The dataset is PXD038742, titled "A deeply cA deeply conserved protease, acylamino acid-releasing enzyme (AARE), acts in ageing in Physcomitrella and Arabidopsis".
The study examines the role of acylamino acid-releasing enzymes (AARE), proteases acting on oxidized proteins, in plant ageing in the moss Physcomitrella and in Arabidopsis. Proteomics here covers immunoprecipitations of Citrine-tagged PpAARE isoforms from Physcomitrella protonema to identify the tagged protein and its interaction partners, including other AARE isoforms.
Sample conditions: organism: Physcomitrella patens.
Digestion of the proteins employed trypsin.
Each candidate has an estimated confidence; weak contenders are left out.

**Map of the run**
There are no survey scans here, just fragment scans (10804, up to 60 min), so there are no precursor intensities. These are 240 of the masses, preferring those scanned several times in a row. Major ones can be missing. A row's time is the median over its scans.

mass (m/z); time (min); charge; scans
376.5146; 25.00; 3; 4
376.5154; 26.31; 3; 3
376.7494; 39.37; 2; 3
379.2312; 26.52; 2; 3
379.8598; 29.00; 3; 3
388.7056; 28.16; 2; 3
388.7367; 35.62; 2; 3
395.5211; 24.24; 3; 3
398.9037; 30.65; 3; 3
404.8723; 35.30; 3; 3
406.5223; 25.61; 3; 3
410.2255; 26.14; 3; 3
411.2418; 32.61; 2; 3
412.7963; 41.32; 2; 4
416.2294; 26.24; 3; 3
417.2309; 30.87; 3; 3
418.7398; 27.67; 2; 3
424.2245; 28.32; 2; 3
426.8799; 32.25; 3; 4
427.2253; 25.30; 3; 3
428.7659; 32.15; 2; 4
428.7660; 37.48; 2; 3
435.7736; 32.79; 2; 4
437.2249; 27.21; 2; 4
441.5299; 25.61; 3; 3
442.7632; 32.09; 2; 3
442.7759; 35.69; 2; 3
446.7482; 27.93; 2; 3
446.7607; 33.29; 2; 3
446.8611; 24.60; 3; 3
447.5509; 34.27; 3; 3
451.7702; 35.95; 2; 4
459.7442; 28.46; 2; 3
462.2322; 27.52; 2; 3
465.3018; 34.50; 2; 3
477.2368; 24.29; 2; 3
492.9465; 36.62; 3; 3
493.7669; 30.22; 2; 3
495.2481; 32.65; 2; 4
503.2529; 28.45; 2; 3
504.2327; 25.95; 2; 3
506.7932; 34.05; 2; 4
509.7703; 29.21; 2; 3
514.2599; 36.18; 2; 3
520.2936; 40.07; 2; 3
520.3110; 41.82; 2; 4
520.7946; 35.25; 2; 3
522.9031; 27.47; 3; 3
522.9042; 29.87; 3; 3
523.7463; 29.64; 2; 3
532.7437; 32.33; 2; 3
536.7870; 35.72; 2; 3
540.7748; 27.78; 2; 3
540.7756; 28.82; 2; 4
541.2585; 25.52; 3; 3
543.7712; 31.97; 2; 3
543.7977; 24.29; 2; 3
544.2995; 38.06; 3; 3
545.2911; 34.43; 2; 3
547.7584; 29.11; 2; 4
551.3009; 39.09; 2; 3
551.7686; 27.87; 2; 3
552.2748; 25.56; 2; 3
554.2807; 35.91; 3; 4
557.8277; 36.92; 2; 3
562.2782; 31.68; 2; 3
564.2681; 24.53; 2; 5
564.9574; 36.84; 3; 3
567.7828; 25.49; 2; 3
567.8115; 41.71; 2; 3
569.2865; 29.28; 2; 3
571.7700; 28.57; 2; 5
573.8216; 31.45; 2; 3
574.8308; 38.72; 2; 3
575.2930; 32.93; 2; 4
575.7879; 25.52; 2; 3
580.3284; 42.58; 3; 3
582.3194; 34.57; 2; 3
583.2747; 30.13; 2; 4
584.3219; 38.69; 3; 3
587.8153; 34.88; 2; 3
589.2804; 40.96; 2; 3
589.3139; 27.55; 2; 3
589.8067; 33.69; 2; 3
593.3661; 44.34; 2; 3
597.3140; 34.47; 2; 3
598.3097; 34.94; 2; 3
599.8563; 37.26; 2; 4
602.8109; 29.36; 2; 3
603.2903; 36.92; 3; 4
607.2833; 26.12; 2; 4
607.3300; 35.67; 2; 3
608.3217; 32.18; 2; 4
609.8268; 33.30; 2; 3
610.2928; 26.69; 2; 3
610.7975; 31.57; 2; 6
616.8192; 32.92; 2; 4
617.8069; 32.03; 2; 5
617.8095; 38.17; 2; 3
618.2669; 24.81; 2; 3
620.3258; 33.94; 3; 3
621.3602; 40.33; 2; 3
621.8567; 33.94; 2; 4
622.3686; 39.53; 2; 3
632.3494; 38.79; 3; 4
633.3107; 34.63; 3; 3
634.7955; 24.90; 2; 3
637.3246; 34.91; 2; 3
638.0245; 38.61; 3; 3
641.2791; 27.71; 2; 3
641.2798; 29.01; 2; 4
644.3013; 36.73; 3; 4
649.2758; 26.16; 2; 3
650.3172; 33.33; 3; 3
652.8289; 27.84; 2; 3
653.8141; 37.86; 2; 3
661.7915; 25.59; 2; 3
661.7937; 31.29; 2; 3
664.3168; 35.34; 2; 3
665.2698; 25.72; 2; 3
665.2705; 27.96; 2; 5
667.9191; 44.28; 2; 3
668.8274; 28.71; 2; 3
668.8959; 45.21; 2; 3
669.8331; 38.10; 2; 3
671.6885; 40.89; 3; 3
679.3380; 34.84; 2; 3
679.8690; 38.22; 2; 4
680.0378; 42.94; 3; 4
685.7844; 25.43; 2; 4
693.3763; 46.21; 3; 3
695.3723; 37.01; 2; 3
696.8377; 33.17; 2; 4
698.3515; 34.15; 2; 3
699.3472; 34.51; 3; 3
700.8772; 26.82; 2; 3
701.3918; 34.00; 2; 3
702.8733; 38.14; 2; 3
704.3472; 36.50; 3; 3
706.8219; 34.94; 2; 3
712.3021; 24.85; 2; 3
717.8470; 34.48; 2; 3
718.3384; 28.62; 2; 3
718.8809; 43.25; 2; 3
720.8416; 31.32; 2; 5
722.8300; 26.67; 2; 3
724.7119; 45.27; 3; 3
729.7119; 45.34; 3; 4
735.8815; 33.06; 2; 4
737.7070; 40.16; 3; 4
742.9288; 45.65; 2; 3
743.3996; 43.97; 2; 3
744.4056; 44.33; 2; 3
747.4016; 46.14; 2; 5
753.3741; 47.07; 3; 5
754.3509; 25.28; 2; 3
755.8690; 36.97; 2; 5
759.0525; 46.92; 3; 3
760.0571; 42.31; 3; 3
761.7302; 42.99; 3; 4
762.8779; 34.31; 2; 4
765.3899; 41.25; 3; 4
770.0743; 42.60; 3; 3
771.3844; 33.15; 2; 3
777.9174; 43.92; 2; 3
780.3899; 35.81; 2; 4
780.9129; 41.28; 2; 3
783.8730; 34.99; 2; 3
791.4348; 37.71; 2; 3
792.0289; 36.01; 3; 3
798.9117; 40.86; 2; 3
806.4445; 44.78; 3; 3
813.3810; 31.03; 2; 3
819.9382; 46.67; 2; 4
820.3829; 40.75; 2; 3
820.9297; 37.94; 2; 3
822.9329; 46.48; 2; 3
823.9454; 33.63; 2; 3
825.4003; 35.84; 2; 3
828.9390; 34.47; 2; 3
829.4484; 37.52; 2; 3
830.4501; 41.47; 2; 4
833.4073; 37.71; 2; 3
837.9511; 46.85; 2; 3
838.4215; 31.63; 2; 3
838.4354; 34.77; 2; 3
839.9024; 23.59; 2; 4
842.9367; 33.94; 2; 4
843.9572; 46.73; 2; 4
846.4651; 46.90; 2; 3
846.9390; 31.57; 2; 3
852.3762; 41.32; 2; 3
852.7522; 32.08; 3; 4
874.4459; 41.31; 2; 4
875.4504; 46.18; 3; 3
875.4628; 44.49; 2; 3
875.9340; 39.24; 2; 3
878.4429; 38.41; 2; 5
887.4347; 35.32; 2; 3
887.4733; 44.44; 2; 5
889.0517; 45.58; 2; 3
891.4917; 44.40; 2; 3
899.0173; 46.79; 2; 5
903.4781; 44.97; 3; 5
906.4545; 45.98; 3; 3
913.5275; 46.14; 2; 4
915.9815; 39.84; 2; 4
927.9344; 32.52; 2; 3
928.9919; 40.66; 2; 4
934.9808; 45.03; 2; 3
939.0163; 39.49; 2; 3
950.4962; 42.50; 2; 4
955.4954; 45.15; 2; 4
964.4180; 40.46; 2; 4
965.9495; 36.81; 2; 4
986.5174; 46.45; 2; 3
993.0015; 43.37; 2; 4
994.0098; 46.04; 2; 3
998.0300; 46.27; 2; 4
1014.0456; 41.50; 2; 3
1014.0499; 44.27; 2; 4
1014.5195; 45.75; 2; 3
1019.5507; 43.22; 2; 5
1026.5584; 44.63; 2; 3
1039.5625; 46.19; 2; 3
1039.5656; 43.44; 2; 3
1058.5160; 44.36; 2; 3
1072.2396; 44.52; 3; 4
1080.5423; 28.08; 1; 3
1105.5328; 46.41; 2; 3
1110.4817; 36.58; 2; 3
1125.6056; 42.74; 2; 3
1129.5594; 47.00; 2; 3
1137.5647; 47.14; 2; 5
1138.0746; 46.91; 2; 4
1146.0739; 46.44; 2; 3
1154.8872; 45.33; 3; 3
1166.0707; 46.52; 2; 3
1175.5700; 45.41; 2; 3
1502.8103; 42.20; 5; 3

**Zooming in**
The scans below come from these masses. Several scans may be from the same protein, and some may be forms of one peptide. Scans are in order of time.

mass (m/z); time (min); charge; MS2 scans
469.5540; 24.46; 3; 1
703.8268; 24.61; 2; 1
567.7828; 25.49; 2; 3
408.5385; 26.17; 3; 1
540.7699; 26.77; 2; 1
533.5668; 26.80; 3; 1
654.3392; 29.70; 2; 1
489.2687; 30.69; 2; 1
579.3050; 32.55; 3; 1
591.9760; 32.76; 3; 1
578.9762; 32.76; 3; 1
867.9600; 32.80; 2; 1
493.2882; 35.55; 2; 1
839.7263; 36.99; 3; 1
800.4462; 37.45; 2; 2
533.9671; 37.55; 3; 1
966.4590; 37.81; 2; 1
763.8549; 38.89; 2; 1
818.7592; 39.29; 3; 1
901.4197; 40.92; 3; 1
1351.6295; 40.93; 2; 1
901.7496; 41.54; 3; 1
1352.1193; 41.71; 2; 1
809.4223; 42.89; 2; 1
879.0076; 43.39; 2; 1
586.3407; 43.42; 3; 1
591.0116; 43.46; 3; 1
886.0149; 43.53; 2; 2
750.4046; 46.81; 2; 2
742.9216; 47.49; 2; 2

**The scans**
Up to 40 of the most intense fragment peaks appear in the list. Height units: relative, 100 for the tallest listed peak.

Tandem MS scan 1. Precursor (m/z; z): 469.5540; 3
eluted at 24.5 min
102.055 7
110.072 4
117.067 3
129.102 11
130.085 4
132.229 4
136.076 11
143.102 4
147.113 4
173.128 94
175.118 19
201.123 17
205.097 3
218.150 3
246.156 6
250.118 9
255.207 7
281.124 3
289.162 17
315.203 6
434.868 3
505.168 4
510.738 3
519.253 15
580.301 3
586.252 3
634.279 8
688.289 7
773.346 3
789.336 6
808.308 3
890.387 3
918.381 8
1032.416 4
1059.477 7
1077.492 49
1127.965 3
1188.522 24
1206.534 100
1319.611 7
Candidates:
* SLEGTERDTENR - secure
Fragment matches:
imm E: 102.055
a2: 173.128
y1: 175.118
b2: 201.123
y2: 289.162
y8²⁺: 510.738
y4: 519.253
y5: 634.279
y6-NH3: 773.346
y9-H2O: 1059.477
y9: 1077.492
y10-H2O: 1188.522
y10: 1206.534
y11: 1319.611

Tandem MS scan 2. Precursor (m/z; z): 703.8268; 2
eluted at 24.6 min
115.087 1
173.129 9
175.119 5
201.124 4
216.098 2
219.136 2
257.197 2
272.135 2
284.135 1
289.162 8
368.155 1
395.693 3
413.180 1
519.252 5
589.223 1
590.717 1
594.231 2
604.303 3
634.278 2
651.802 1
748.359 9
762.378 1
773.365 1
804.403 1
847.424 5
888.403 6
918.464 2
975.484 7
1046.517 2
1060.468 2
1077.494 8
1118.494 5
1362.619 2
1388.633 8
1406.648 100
The same neutral mass as scan 1, at another charge and at about the same time. Recurring here: scan 1's b2, y1, y2, y4, y5 and y9.
Candidates:
* SLEGTERDTENR - secure
Fragment matches:
a2: 173.129
y1: 175.119
b2: 201.124
y2-NH3: 272.135
y2: 289.162
y6²⁺: 395.693
y4: 519.252
y5: 634.278
y11-NH3²⁺: 651.802
b8: 888.403
y9-NH3: 1060.468
y9: 1077.494
b10: 1118.494
precursor: 1406.648

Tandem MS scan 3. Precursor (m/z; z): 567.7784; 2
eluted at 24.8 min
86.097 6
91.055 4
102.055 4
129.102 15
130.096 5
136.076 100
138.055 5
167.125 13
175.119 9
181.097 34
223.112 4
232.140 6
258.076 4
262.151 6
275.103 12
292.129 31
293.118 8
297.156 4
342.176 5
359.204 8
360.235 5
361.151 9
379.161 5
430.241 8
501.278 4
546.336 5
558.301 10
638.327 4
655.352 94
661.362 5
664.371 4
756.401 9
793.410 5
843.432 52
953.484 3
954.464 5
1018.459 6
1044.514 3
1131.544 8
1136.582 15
Candidates:
* YQSTPGAAPSR - secure
Fragment matches:
imm Y: 136.076
y1: 175.119
y2: 262.151
b2-NH3: 275.103
b2: 292.129
int PGAA: 297.156
y3-NH3: 342.176
y3: 359.204
b3-H2O: 361.151
b3: 379.161
y4: 430.241
y5: 501.278
y6: 558.301
y7-NH3: 638.327
y7: 655.352
y8: 756.401
y9: 843.432
y10-H2O: 953.484
y10-NH3: 954.464

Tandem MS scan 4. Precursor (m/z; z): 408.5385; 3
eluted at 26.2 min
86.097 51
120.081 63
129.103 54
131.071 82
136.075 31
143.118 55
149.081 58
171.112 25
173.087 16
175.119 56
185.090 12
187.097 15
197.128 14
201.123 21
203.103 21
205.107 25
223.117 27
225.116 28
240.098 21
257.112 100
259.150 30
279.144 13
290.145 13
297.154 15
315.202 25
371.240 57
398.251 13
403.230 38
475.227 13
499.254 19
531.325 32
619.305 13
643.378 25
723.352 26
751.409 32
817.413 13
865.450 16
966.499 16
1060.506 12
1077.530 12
Candidates:
* EQTNGYKLDR - secure
Fragment matches:
imm L/I: 86.097
imm Y: 136.075
y1: 175.119
b2-H2O: 240.098
y2: 290.145
y3: 403.230
y4: 531.325
y6: 751.409
y7: 865.450
y8: 966.499
y9-NH3: 1077.530

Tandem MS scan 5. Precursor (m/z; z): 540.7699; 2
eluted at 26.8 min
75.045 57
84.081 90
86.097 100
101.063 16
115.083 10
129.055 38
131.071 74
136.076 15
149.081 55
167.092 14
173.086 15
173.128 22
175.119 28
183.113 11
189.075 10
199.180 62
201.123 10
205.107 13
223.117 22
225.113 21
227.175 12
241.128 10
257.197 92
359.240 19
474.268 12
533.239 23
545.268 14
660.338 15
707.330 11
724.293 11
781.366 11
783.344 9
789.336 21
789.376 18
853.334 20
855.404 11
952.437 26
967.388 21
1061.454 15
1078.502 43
Candidates:
* KYEADDLAR - secure
Fragment matches:
imm K-NH3: 84.081
imm L/I: 86.097
imm Y: 136.076
y1: 175.119
y3: 359.240
y4: 474.268
y6: 660.338
y7: 789.376
y8: 952.437

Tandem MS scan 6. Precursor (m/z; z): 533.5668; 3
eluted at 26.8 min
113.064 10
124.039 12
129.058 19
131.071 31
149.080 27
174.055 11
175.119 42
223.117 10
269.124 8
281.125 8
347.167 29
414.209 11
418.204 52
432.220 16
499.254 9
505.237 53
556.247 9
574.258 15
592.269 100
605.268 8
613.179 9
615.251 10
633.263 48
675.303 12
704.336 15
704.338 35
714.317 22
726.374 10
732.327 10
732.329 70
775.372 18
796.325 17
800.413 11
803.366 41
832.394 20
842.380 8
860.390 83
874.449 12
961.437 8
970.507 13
Candidates: unassigned

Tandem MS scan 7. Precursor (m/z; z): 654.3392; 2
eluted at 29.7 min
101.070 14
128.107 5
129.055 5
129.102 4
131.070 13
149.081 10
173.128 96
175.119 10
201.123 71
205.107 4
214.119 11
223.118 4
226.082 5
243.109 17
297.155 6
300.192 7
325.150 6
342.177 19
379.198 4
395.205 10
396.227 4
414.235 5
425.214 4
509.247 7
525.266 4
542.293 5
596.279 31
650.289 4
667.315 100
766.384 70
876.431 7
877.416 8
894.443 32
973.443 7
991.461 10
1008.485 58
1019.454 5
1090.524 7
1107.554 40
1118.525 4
Candidates:
* TVVNQVASNGYR - secure
Fragment matches:
imm Q: 101.070
a2: 173.128
y1: 175.119
b2: 201.123
int VN: 214.119
int NQ: 243.109
b3: 300.192
int VNQ: 342.177
y3: 395.205
b4-H2O: 396.227
b4: 414.235
y4: 509.247
b5-NH3: 525.266
b5: 542.293
y5: 596.279
y6-NH3: 650.289
y6: 667.315
y7: 766.384
y8-H2O: 876.431
y8-NH3: 877.416
y8: 894.443
y9-NH3: 991.461
y9: 1008.485
y10-NH3: 1090.524
y10: 1107.554

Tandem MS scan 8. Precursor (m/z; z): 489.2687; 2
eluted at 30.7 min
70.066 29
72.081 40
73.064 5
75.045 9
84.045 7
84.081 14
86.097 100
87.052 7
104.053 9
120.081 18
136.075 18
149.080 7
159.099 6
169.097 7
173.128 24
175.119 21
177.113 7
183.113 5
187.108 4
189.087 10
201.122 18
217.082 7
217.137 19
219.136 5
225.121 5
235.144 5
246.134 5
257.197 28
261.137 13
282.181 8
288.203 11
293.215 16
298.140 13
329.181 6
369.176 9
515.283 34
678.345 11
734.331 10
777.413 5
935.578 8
Candidates:
* ISVYPAEAK - probable
Fragment matches:
imm P: 70.066
imm V: 72.081
imm E-H2O: 84.045
imm K-NH3: 84.081
imm L/I: 86.097
imm Y: 136.075
int PA: 169.097
a2: 173.128
b2-H2O: 183.113
int SV: 187.108
b2: 201.122
b3-H2O: 282.181
int PAE: 298.140
y3-H2O: 329.181
int PAEA: 369.176
y5: 515.283
y6: 678.345
y7: 777.413

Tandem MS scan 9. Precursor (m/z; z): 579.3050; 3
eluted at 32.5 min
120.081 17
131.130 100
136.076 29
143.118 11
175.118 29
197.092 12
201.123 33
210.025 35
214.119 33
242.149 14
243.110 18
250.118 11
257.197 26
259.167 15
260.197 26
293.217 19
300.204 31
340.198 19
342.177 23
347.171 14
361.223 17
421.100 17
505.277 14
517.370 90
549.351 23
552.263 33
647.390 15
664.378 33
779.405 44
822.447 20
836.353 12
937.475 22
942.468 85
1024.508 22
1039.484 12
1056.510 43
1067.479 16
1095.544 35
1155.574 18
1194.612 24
Compared with scan 7, this peptide measures about 428.23 Da heavier. Shared peaks include that scan's b2. Shifted by that mass: that scan's y4 to 937.475 (y8 here), y5 to 1024.508 (y9 here), y6 to 1095.544 (y10 here), y7 to 1194.612 (y11 here).
Candidates:
* TVVNQVASN(deam)GYRADLK - probable
Fragment matches:
imm Y: 136.076
b2: 201.123
y2: 260.197
y7: 822.447
y8: 937.475
y9: 1024.508
y10: 1095.544
y11: 1194.612

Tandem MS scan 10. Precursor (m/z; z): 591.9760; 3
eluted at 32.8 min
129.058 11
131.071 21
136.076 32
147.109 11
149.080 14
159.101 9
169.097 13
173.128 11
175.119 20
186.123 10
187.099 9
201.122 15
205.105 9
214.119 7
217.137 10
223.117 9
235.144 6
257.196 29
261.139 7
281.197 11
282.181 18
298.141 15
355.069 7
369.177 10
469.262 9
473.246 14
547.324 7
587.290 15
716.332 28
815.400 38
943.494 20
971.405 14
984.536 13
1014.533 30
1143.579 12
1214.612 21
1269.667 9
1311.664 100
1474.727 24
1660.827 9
Compared with scan 8, the neutral mass is about 796.38 Da heavier. Recurring here: that scan's b2. Moved by the same mass: that scan's y5 to 1311.664 (y12 here), y6 to 1474.727 (y13 here).
Candidates:
* ISVYPAEAKVENPNSR - secure
Fragment matches:
imm Y: 136.076
int PA: 169.097
a2: 173.128
y1: 175.119
b2: 201.122
b3-H2O: 282.181
int PAE: 298.141
int PAEA: 369.177
y4: 473.246
y5: 587.290
y6: 716.332
y7: 815.400
y8: 943.494
y9: 1014.533
y10: 1143.579
y11: 1214.612
y12: 1311.664
y13: 1474.727
y15: 1660.827

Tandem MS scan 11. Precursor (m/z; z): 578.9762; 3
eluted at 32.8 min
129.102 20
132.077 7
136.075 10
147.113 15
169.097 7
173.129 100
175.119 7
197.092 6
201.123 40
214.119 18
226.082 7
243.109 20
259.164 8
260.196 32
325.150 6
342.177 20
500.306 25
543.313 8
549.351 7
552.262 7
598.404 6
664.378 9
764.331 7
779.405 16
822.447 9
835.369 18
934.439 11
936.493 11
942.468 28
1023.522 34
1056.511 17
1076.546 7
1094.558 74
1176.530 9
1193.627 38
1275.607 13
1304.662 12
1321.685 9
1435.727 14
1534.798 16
Against scan 9, the neutral mass is about 0.99 Da lighter. Shared peaks include that scan's b2, y2 and y7. Moved by the same mass: scan 9's y8 to 936.493, y9 to 1023.522, y10 to 1094.558, y11 to 1193.627.
Candidates:
* TVVNQVASNGYRADLK - secure
Fragment matches:
y1-H2O: 129.102
imm Y: 136.075
y1: 147.113
a2: 173.129
b2: 201.123
int VN: 214.119
int NQ: 243.109
y2: 260.196
int VNQ: 342.177
y7: 822.447
y8: 936.493
y9: 1023.522
y10-H2O: 1076.546
y10: 1094.558
y11: 1193.627
y12-NH3: 1304.662
y12: 1321.685
y13: 1435.727
y14: 1534.798

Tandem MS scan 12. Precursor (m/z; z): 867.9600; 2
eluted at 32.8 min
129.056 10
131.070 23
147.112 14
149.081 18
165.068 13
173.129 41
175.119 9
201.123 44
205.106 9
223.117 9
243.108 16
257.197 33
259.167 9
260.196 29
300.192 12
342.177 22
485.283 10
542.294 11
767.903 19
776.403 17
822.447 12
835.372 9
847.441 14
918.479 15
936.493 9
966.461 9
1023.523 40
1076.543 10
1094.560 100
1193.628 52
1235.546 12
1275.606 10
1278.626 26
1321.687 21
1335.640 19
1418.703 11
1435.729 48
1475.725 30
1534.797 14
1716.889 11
The same neutral mass as scan 11, at another charge and at about the same time. Recurring here: scan 11's y7, y8, y9, y10, y11, y12, y13 and y14.
Candidates:
* TVVNQVASNGYRADLK - secure
Fragment matches:
y1: 147.112
a2: 173.129
b2: 201.123
int NQ: 243.108
y2: 260.196
b3: 300.192
int VNQ: 342.177
b5: 542.294
y14²⁺: 767.903
y7: 822.447
y8-H2O: 918.479
y8: 936.493
y9: 1023.523
y10-H2O: 1076.543
y10: 1094.560
y11: 1193.628
y12: 1321.687
y13-NH3: 1418.703
y13: 1435.729
b14: 1475.725
y14: 1534.797

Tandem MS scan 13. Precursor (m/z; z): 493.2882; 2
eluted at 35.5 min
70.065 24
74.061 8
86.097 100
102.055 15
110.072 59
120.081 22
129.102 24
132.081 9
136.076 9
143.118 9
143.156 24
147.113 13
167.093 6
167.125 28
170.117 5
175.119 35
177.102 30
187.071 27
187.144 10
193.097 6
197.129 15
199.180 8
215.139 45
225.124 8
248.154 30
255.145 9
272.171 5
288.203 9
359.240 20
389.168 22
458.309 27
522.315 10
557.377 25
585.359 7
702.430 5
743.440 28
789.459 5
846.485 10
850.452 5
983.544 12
Candidates:
* EIGEVVALR - secure
Fragment matches:
imm L/I: 86.097
a1: 102.055
y1: 175.119
int GE: 187.071
a2: 215.139
b2-H2O: 225.124
y2: 288.203
y3: 359.240
y4: 458.309
y5: 557.377
y7: 743.440

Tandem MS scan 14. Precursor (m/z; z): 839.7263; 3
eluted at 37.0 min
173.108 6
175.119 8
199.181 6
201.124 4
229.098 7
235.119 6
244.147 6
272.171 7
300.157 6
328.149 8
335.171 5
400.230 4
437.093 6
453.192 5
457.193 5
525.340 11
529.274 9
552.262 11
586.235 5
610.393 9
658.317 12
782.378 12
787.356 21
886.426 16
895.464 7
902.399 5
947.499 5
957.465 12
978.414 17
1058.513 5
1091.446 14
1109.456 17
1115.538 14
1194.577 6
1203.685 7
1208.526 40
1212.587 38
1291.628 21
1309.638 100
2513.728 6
Candidates:
* (ac)-ADVEEAPHSMVPPGTAVEEEQPR - secure
Fragment matches:
y1: 175.119
int PH: 235.119
y2: 272.171
a3: 300.157
b3: 328.149
y3: 400.230
int PHSM: 453.192
b4: 457.193
y4: 529.274
int PHSMV: 552.262
b5: 586.235
y5: 658.317
y6: 787.356
y7: 886.426
y8: 957.465
b9: 978.414
y9: 1058.513
b10-H2O: 1091.446
b10: 1109.456
y10: 1115.538
y11-H2O: 1194.577
b11: 1208.526
y11: 1212.587
y12-H2O: 1291.628
y12: 1309.638

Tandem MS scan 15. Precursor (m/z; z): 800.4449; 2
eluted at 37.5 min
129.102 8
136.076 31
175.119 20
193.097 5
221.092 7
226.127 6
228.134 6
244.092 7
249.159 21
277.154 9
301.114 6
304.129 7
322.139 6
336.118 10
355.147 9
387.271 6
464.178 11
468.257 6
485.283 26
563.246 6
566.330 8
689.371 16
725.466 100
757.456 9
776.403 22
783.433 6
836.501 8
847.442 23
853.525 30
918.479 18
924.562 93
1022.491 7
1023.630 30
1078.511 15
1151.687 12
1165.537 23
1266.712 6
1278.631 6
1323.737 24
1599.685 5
Candidates:
* IYGDQVAQPGAIIVR - secure
Fragment matches:
imm Y: 136.076
y1: 175.119
int YG-CO: 193.097
int YG: 221.092
int QV: 228.134
int DQ: 244.092
a2: 249.159
b2: 277.154
int GDQ: 301.114
int YGD: 336.118
y3: 387.271
int YGDQ: 464.178
y7: 725.466
y8-NH3: 836.501
y8: 853.525
y9: 924.562
y10: 1023.630
y11: 1151.687
y12: 1266.712
y13: 1323.737

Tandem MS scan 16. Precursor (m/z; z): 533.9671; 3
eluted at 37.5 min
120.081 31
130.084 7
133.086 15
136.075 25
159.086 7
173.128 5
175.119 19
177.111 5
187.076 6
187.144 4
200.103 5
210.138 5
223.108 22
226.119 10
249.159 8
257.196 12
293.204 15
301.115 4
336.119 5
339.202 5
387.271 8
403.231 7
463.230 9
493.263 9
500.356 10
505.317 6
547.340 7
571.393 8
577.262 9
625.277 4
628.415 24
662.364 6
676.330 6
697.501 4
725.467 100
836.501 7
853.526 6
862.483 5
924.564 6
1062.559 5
Same neutral mass as scan 15, at another charge and at about the same time. Shared peaks include that scan's y1, y3, y7, y8 and y9.
Candidates:
* IYGDQVAQPGAIIVR - secure
Fragment matches:
imm Y: 136.075
y1: 175.119
int AQ: 200.103
int QP: 226.119
a2: 249.159
int GDQ: 301.115
int YGD: 336.119
int PGAI: 339.202
y3: 387.271
y4: 500.356
y5: 571.393
b5: 577.262
y6: 628.415
b6: 676.330
y7: 725.467
y8-NH3: 836.501
y8: 853.526
y9: 924.564

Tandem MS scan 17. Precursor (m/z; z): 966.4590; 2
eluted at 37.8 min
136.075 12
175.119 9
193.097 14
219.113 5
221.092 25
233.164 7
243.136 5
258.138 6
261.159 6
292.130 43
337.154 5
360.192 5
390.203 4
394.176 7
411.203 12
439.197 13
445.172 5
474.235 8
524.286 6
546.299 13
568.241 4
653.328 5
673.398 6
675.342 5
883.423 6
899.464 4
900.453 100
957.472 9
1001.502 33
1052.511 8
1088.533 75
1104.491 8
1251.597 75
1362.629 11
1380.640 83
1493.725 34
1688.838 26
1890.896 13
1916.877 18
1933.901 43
Candidates:
* GYAFIEYSTPQEAQTAR - secure
Fragment matches:
imm Y: 136.075
y1: 175.119
a2: 193.097
int AF: 219.113
b2: 221.092
int FI-CO: 233.164
int IE: 243.136
int FI: 261.159
b3: 292.130
int FIE: 390.203
a4: 411.203
b4: 439.197
y5: 546.299
y6: 675.342
y8-NH3: 883.423
y8: 900.453
y9: 1001.502
y10: 1088.533
y11: 1251.597
y12-H2O: 1362.629
y12: 1380.640
y13: 1493.725

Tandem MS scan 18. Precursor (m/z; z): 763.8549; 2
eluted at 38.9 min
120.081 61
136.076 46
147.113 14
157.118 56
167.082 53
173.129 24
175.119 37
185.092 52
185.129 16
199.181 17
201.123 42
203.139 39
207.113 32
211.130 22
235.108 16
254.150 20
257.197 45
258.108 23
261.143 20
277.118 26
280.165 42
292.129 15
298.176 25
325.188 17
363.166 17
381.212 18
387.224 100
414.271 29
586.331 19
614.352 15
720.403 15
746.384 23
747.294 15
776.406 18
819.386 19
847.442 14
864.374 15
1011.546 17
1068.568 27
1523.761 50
Candidates:
* AYQEGSEVFEPSLA - probable
Fragment matches:
imm F: 120.081
imm Y: 136.076
y2-H2O: 185.129
y2: 203.139
a2: 207.113
b2: 235.108
int PSL-H2O: 280.165
int PSL: 298.176
b3: 363.166
y4: 387.224
b7-H2O: 747.294
b8: 864.374

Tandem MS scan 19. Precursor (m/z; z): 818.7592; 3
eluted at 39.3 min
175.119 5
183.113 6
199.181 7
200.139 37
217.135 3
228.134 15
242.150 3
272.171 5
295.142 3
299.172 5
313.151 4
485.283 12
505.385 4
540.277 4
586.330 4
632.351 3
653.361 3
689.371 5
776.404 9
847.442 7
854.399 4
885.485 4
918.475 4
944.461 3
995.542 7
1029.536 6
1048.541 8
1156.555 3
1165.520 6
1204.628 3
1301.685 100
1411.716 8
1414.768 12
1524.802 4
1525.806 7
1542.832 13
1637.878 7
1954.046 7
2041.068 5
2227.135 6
Candidates: no peptide assigned

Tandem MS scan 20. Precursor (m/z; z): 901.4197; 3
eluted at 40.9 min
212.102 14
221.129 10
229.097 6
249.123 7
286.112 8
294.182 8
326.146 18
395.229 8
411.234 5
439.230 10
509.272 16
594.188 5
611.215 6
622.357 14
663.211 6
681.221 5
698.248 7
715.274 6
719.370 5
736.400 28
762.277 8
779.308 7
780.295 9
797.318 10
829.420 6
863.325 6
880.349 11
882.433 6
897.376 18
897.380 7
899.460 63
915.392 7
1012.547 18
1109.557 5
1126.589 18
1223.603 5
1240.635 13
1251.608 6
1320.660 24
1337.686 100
Candidates:
* NGNNNNSVTFSSEPNNLYNLNTFK - secure
Fragment matches:
int PN: 212.102
int TF-CO: 221.129
int TF: 249.123
b3: 286.112
y2: 294.182
int PNN: 326.146
y3: 395.229
int PNNL: 439.230
y4: 509.272
b6-NH3: 611.215
y5: 622.357
b7-NH3: 698.248
b7: 715.274
y6-NH3: 719.370
y6: 736.400
b8-NH3: 797.318
y7-NH3: 882.433
b9-H2O: 897.380
y7: 899.460
b9: 915.392
y8: 1012.547
y9-NH3: 1109.557
y9: 1126.589
y10-NH3: 1223.603
y10: 1240.635
y11-NH3: 1320.660
y11: 1337.686

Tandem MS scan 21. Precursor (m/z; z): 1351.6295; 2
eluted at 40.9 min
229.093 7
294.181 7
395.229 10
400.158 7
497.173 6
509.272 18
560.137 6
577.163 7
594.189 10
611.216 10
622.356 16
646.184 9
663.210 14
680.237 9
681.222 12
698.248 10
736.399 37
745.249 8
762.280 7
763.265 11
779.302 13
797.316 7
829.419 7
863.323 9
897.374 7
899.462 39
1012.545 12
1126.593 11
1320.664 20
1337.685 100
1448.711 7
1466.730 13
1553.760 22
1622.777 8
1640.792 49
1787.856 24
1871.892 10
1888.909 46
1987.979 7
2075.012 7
Same neutral mass as scan 20, at another charge and at about the same time. Recurring here: scan 20's y3, y4, y5, y6, y7, y8, y9 and y11.
Candidates:
* NGNNNNSVTFSSEPNNLYNLNTFK - secure
Fragment matches:
int NN: 229.093
y2: 294.181
y3: 395.229
b4: 400.158
b5-NH3: 497.173
y4: 509.272
b6-NH3: 611.216
y5: 622.356
b7-NH3: 698.248
y6: 736.399
b8-NH3: 797.316
b9-H2O: 897.374
y7: 899.462
y8: 1012.545
y9: 1126.593
y11-NH3: 1320.664
y11: 1337.685
y12-H2O: 1448.711
y12: 1466.730
y13: 1553.760
y14-H2O: 1622.777
y14: 1640.792
y15: 1787.856
y16-NH3: 1871.892
y16: 1888.909
y17: 1987.979
y18: 2075.012

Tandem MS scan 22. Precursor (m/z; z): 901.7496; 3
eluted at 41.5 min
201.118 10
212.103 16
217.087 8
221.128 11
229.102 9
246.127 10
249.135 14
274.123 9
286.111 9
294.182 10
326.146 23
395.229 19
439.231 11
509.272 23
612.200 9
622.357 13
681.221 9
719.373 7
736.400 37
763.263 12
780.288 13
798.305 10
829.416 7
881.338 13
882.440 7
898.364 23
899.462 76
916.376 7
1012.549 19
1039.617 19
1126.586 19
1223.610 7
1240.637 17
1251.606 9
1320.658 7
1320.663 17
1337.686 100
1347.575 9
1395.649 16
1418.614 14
Candidates:
* N(deam)GNNNNSVTFSSEPNNLYNLNTFK - outside chance
* NGNN(deam)NNSVTFSSEPNNLYNLNTFK - outside chance
* NGNNNN(deam)SVTFSSEPNNLYNLNTFK - outside chance
* NGNNN(deam)NSVTFSSEPNNLYNLNTFK - outside chance
Fragment matches for the leading candidate:
int PN: 212.103
y2: 294.182
int PNN: 326.146
y3: 395.229
int PNNL: 439.231
y4: 509.272
b6-NH3: 612.200
y5: 622.357
y6-NH3: 719.373
y6: 736.400
b8-NH3: 798.305
y7-NH3: 882.440
b9-H2O: 898.364
y7: 899.462
b9: 916.376
y8: 1012.549
y9: 1126.586
y10-NH3: 1223.610
y10: 1240.637
y11-NH3: 1320.658
y11: 1337.686

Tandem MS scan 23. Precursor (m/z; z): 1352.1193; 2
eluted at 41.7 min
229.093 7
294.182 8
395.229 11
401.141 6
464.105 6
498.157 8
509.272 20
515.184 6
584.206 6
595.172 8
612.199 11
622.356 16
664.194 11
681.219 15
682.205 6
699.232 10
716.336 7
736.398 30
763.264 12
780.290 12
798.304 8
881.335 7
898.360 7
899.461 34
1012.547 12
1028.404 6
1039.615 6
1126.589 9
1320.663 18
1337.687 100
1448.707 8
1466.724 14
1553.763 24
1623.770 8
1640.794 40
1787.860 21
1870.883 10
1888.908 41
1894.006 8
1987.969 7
Relative to scan 21, this peptide measures about 0.98 Da heavier. Shared peaks include that scan's y9, y11, y12, y13, y14, y15, y16 and y17. Moved by the same mass: that scan's b4 to 401.141.
Candidates:
* N(deam)GNNNNSVTFSSEPNNLYNLNTFK - favoured
* NGN(deam)NNNSVTFSSEPNNLYNLNTFK - outside chance
* NGNN(deam)NNSVTFSSEPNNLYNLNTFK - outside chance
Fragment matches for the leading candidate:
int NN: 229.093
y2: 294.182
y3: 395.229
b4: 401.141
b5-NH3: 498.157
y4: 509.272
b5: 515.184
b6-NH3: 612.199
y5: 622.356
b7-NH3: 699.232
int PNNLYN: 716.336
y6: 736.398
b8-NH3: 798.304
b9-H2O: 898.360
y7: 899.461
y8: 1012.547
y9: 1126.589
y11-NH3: 1320.663
y11: 1337.687
y12-H2O: 1448.707
y12: 1466.724
y13: 1553.763
y14-NH3: 1623.770
y14: 1640.794
y15: 1787.860
y16-H2O: 1870.883
y16: 1888.908
y17: 1987.969

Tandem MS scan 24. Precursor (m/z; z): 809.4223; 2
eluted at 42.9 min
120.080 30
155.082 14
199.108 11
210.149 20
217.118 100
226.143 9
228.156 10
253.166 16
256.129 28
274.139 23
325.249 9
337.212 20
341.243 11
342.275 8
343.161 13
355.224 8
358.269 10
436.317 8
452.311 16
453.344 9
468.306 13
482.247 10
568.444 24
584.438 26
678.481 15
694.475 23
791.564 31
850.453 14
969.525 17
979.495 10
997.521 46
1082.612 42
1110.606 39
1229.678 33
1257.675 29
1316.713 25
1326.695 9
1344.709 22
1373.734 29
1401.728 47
Candidates: none found

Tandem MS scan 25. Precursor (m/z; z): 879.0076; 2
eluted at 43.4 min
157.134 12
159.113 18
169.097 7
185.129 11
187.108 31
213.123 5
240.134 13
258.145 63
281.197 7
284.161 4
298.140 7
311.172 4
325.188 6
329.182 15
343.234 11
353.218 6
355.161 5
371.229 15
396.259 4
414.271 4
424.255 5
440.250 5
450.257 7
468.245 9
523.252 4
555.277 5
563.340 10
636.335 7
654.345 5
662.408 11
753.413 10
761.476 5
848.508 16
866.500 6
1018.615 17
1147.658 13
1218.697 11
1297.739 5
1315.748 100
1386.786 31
Candidates:
* SVAIAPAEGLSVVLTTTK - secure
Fragment matches:
int AI-CO: 157.134
a2: 159.113
b2-H2O: 169.097
int AI: 185.129
b2: 187.108
b3-H2O: 240.134
b3: 258.145
int PAE: 298.140
a4: 343.234
b4-H2O: 353.218
int PAEG: 355.161
b4: 371.229
b5-H2O: 424.255
y4: 450.257
int PAEGL: 468.245
int PAEGLS: 555.277
y5: 563.340
y6: 662.408
y7: 761.476
y8: 848.508
y10: 1018.615
y11: 1147.658
y12: 1218.697
y13-H2O: 1297.739
y13: 1315.748
y14: 1386.786

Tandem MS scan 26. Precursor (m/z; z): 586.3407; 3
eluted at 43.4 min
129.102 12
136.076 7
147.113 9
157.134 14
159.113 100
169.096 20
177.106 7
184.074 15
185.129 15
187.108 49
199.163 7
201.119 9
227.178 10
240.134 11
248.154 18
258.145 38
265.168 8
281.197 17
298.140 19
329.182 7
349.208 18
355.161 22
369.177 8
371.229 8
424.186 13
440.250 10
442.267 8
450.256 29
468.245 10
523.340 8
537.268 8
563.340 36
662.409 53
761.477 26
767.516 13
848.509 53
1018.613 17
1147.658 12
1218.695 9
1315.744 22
The same neutral mass as scan 25, at another charge and at about the same time. The peaks in common include that scan's y5, y6, y7, y8, y10, y11, y12 and y13.
Candidates:
* SVAIAPAEGLSVVLTTTK - secure
Fragment matches:
y1-H2O: 129.102
y1: 147.113
int AI-CO: 157.134
a2: 159.113
b2-H2O: 169.096
int AI: 185.129
b2: 187.108
b3-H2O: 240.134
b3: 258.145
int PAE: 298.140
y3: 349.208
int PAEG: 355.161
int APAE: 369.177
b4: 371.229
b5: 442.267
y4: 450.256
int PAEGL: 468.245
y5: 563.340
y6: 662.409
y7: 761.477
y8: 848.509
y10: 1018.613
y11: 1147.658
y12: 1218.695
y13: 1315.744

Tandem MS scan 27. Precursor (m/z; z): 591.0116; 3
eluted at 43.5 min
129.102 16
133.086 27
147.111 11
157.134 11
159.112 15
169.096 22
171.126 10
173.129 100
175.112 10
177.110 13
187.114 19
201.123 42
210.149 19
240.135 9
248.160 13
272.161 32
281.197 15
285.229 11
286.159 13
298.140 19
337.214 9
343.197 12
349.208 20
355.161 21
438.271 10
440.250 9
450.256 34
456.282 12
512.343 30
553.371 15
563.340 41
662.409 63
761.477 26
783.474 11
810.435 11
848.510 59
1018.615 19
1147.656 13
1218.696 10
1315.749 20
Candidates:
* TVAIAPAEGLSVVLTTTK - secure
Fragment matches:
y1-H2O: 129.102
y1: 147.111
int AP: 169.096
a2: 173.129
b2: 201.123
int APA: 240.135
y2: 248.160
b3: 272.161
int PAE: 298.140
y3: 349.208
int PAEG: 355.161
b5-H2O: 438.271
y4: 450.256
b5: 456.282
y5: 563.340
y6: 662.409
y7: 761.477
b9: 810.435
y8: 848.510
y10: 1018.615
y11: 1147.656
y12: 1218.696
y13: 1315.749

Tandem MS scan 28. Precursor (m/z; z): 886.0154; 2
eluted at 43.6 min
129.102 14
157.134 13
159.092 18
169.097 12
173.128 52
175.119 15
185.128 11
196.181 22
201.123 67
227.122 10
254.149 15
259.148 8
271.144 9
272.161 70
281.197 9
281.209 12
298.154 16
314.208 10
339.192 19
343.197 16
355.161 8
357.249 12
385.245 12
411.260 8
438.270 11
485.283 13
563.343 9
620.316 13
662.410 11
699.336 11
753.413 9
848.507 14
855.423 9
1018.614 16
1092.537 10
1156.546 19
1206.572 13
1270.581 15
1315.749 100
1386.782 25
Same neutral mass as scan 27, at another charge and at about the same time. Recurring here: that scan's b2, b3, y5, y6, y8, y10 and y13.
Candidates:
* TVAIAPAEGLSVVLTTTK - probable
Fragment matches:
y1-H2O: 129.102
int AI-CO: 157.134
int AP: 169.097
a2: 173.128
int AI: 185.128
b2: 201.123
b3-H2O: 254.149
b3: 272.161
int VLT: 314.208
int PAEG: 355.161
a4: 357.249
b4: 385.245
b5-H2O: 438.270
y5: 563.343
y6: 662.410
b8: 753.413
y8: 848.507
y10: 1018.614
y13: 1315.749
y14: 1386.782

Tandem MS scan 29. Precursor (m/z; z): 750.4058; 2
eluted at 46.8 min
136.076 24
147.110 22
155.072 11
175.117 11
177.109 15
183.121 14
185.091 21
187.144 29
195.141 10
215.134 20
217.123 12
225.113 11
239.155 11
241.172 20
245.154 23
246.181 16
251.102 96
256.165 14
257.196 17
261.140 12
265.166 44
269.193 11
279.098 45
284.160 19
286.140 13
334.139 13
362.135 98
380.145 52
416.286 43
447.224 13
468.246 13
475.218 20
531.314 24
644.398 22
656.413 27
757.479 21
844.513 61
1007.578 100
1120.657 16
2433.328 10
Candidates:
* DYTIYSLIDGLVK - secure
Fragment matches:
imm Y: 136.076
y1: 147.110
y2: 246.181
a2: 251.102
b2: 279.098
int IDG: 286.140
b3-H2O: 362.135
b3: 380.145
y4: 416.286
b4-H2O: 475.218
y5: 531.314
y6: 644.398
y7: 757.479
y8: 844.513
y9: 1007.578
y10: 1120.657

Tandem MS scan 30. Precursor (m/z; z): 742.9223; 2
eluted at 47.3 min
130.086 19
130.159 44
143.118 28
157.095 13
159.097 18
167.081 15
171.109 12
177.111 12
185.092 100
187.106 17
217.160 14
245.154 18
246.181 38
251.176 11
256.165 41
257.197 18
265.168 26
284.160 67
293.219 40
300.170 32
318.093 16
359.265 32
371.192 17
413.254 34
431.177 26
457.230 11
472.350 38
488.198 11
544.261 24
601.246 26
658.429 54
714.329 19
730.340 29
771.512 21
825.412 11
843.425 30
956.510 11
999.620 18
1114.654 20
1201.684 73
Candidates:
* (ac)-AAVSDDLIWLLVK - secure
Fragment matches:
y1-NH3: 130.086
a2: 157.095
b2-H2O: 167.081
b2: 185.092
int VS: 187.106
y2: 246.181
a3: 256.165
b3: 284.160
int IW: 300.170
int SDD: 318.093
y3: 359.265
b4: 371.192
int LIW: 413.254
int SDDL: 431.177
int DDLI: 457.230
y4: 472.350
b6: 601.246
y5: 658.429
b7: 714.329
y6: 771.512
y8: 999.620
y9: 1114.654
y10: 1201.684

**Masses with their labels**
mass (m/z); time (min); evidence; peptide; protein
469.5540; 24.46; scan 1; SLEGTERDTENR; Eukaryotic translation initiation factor 3 subunit B (A9SWR2)
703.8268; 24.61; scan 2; SLEGTERDTENR; Eukaryotic translation initiation factor 3 subunit B (A9SWR2)
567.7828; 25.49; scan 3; YQSTPGAAPSR; Phosphatidic acid phosphatase type 2/haloperoxidase domain-containing protein (A9TAS6)
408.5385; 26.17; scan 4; EQTNGYKLDR; Eukaryotic translation initiation factor 3 subunit B (A9SWR2)
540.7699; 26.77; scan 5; KYEADDLAR; Eukaryotic translation initiation factor 3 subunit B (A9SWR2)
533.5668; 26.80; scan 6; unknown; -
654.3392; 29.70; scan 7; TVVNQVASNGYR; Ribosomal eL28/Mak16 domain-containing protein (A0A2K1LA52)
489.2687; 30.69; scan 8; ISVYPAEAK; Large ribosomal subunit protein bL27c (A9T571)
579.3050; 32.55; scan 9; TVVNQVASN(deam)GYRADLK; Ribosomal eL28/Mak16 domain-containing protein (A0A2K1LA52)
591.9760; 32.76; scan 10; ISVYPAEAKVENPNSR; Large ribosomal subunit protein bL27c (A9T571)
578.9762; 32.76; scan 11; TVVNQVASNGYRADLK; Ribosomal eL28/Mak16 domain-containing protein (A0A2K1LA52)
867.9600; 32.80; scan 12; TVVNQVASNGYRADLK; Ribosomal eL28/Mak16 domain-containing protein (A0A2K1LA52)
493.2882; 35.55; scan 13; EIGEVVALR; Phosphatidic acid phosphatase type 2/haloperoxidase domain-containing protein (A9TAS6)
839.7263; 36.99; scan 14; (ac)-ADVEEAPHSMVPPGTAVEEEQPR; Eukaryotic translation initiation factor 3 subunit B (A9SWR2)
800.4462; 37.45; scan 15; IYGDQVAQPGAIIVR; Large ribosomal subunit protein bL27c (A9T571)
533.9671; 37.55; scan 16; IYGDQVAQPGAIIVR; Large ribosomal subunit protein bL27c (A9T571)
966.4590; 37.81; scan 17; GYAFIEYSTPQEAQTAR; Eukaryotic translation initiation factor 3 subunit B (A9SWR2)
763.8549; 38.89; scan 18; AYQEGSEVFEPSLA; Large ribosomal subunit protein bL27c (A9T571)
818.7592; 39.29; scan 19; unknown; -
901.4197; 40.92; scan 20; NGNNNNSVTFSSEPNNLYNLNTFK; Ribosomal eL28/Mak16 domain-containing protein (A0A2K1LA52)
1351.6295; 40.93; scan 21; NGNNNNSVTFSSEPNNLYNLNTFK; Ribosomal eL28/Mak16 domain-containing protein (A0A2K1LA52)
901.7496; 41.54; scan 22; N(deam)GNNNNSVTFSSEPNNLYNLNTFK (site uncertain); Ribosomal eL28/Mak16 domain-containing protein (A0A2K1LA52)
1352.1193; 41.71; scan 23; N(deam)GNNNNSVTFSSEPNNLYNLNTFK (site uncertain); Ribosomal eL28/Mak16 domain-containing protein (A0A2K1LA52)
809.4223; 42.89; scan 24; unknown; -
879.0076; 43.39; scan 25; SVAIAPAEGLSVVLTTTK; Ribosomal eL28/Mak16 domain-containing protein (A0A2K1LA52)
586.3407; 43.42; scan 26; SVAIAPAEGLSVVLTTTK; Ribosomal eL28/Mak16 domain-containing protein (A0A2K1LA52)
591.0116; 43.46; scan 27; TVAIAPAEGLSVVLTTTK; a variant or close relative of Ribosomal eL28/Mak16 domain-containing protein (A0A2K1LA52)
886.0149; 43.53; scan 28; TVAIAPAEGLSVVLTTTK; a variant or close relative of Ribosomal eL28/Mak16 domain-containing protein (A0A2K1LA52)
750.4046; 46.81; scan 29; DYTIYSLIDGLVK; Large ribosomal subunit protein bL27c (A9T571)
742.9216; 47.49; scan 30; (ac)-AAVSDDLIWLLVK; Ribosomal eL28/Mak16 domain-containing protein (A0A2K1LA52)

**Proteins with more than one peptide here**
- Scans 1, 2, 4, 5, 14 and 17: 5 peptides of Eukaryotic translation initiation factor 3 subunit B (LOC112284860, A9SWR2, Physcomitrium patens). These scans cover residues 2-24, 118-144 and 637-657 of its 723 residues.
- Scans 3 and 13: 2 peptides of Phosphatidic acid phosphatase type 2/haloperoxidase domain-containing protein (LOC112283674, A9TAS6, Physcomitrium patens). These scans cover residues 134-142 and 177-187 of its 476 residues.
- Scans 7, 9, 11, 12, 20, 21, 22, 23, 25, 26, 27, 28 and 30: 6 peptides of Ribosomal eL28/Mak16 domain-containing protein (LOC112286295, A0A2K1LA52, Physcomitrium patens) or of its close relatives.
- Scans 8, 10, 15, 16, 18 and 29: 5 peptides of Large ribosomal subunit protein bL27c (LOC112274372, A9T571, Physcomitrium patens). These scans cover residues 72-86, 103-115, 126-141 and 158-171 of its 187 residues.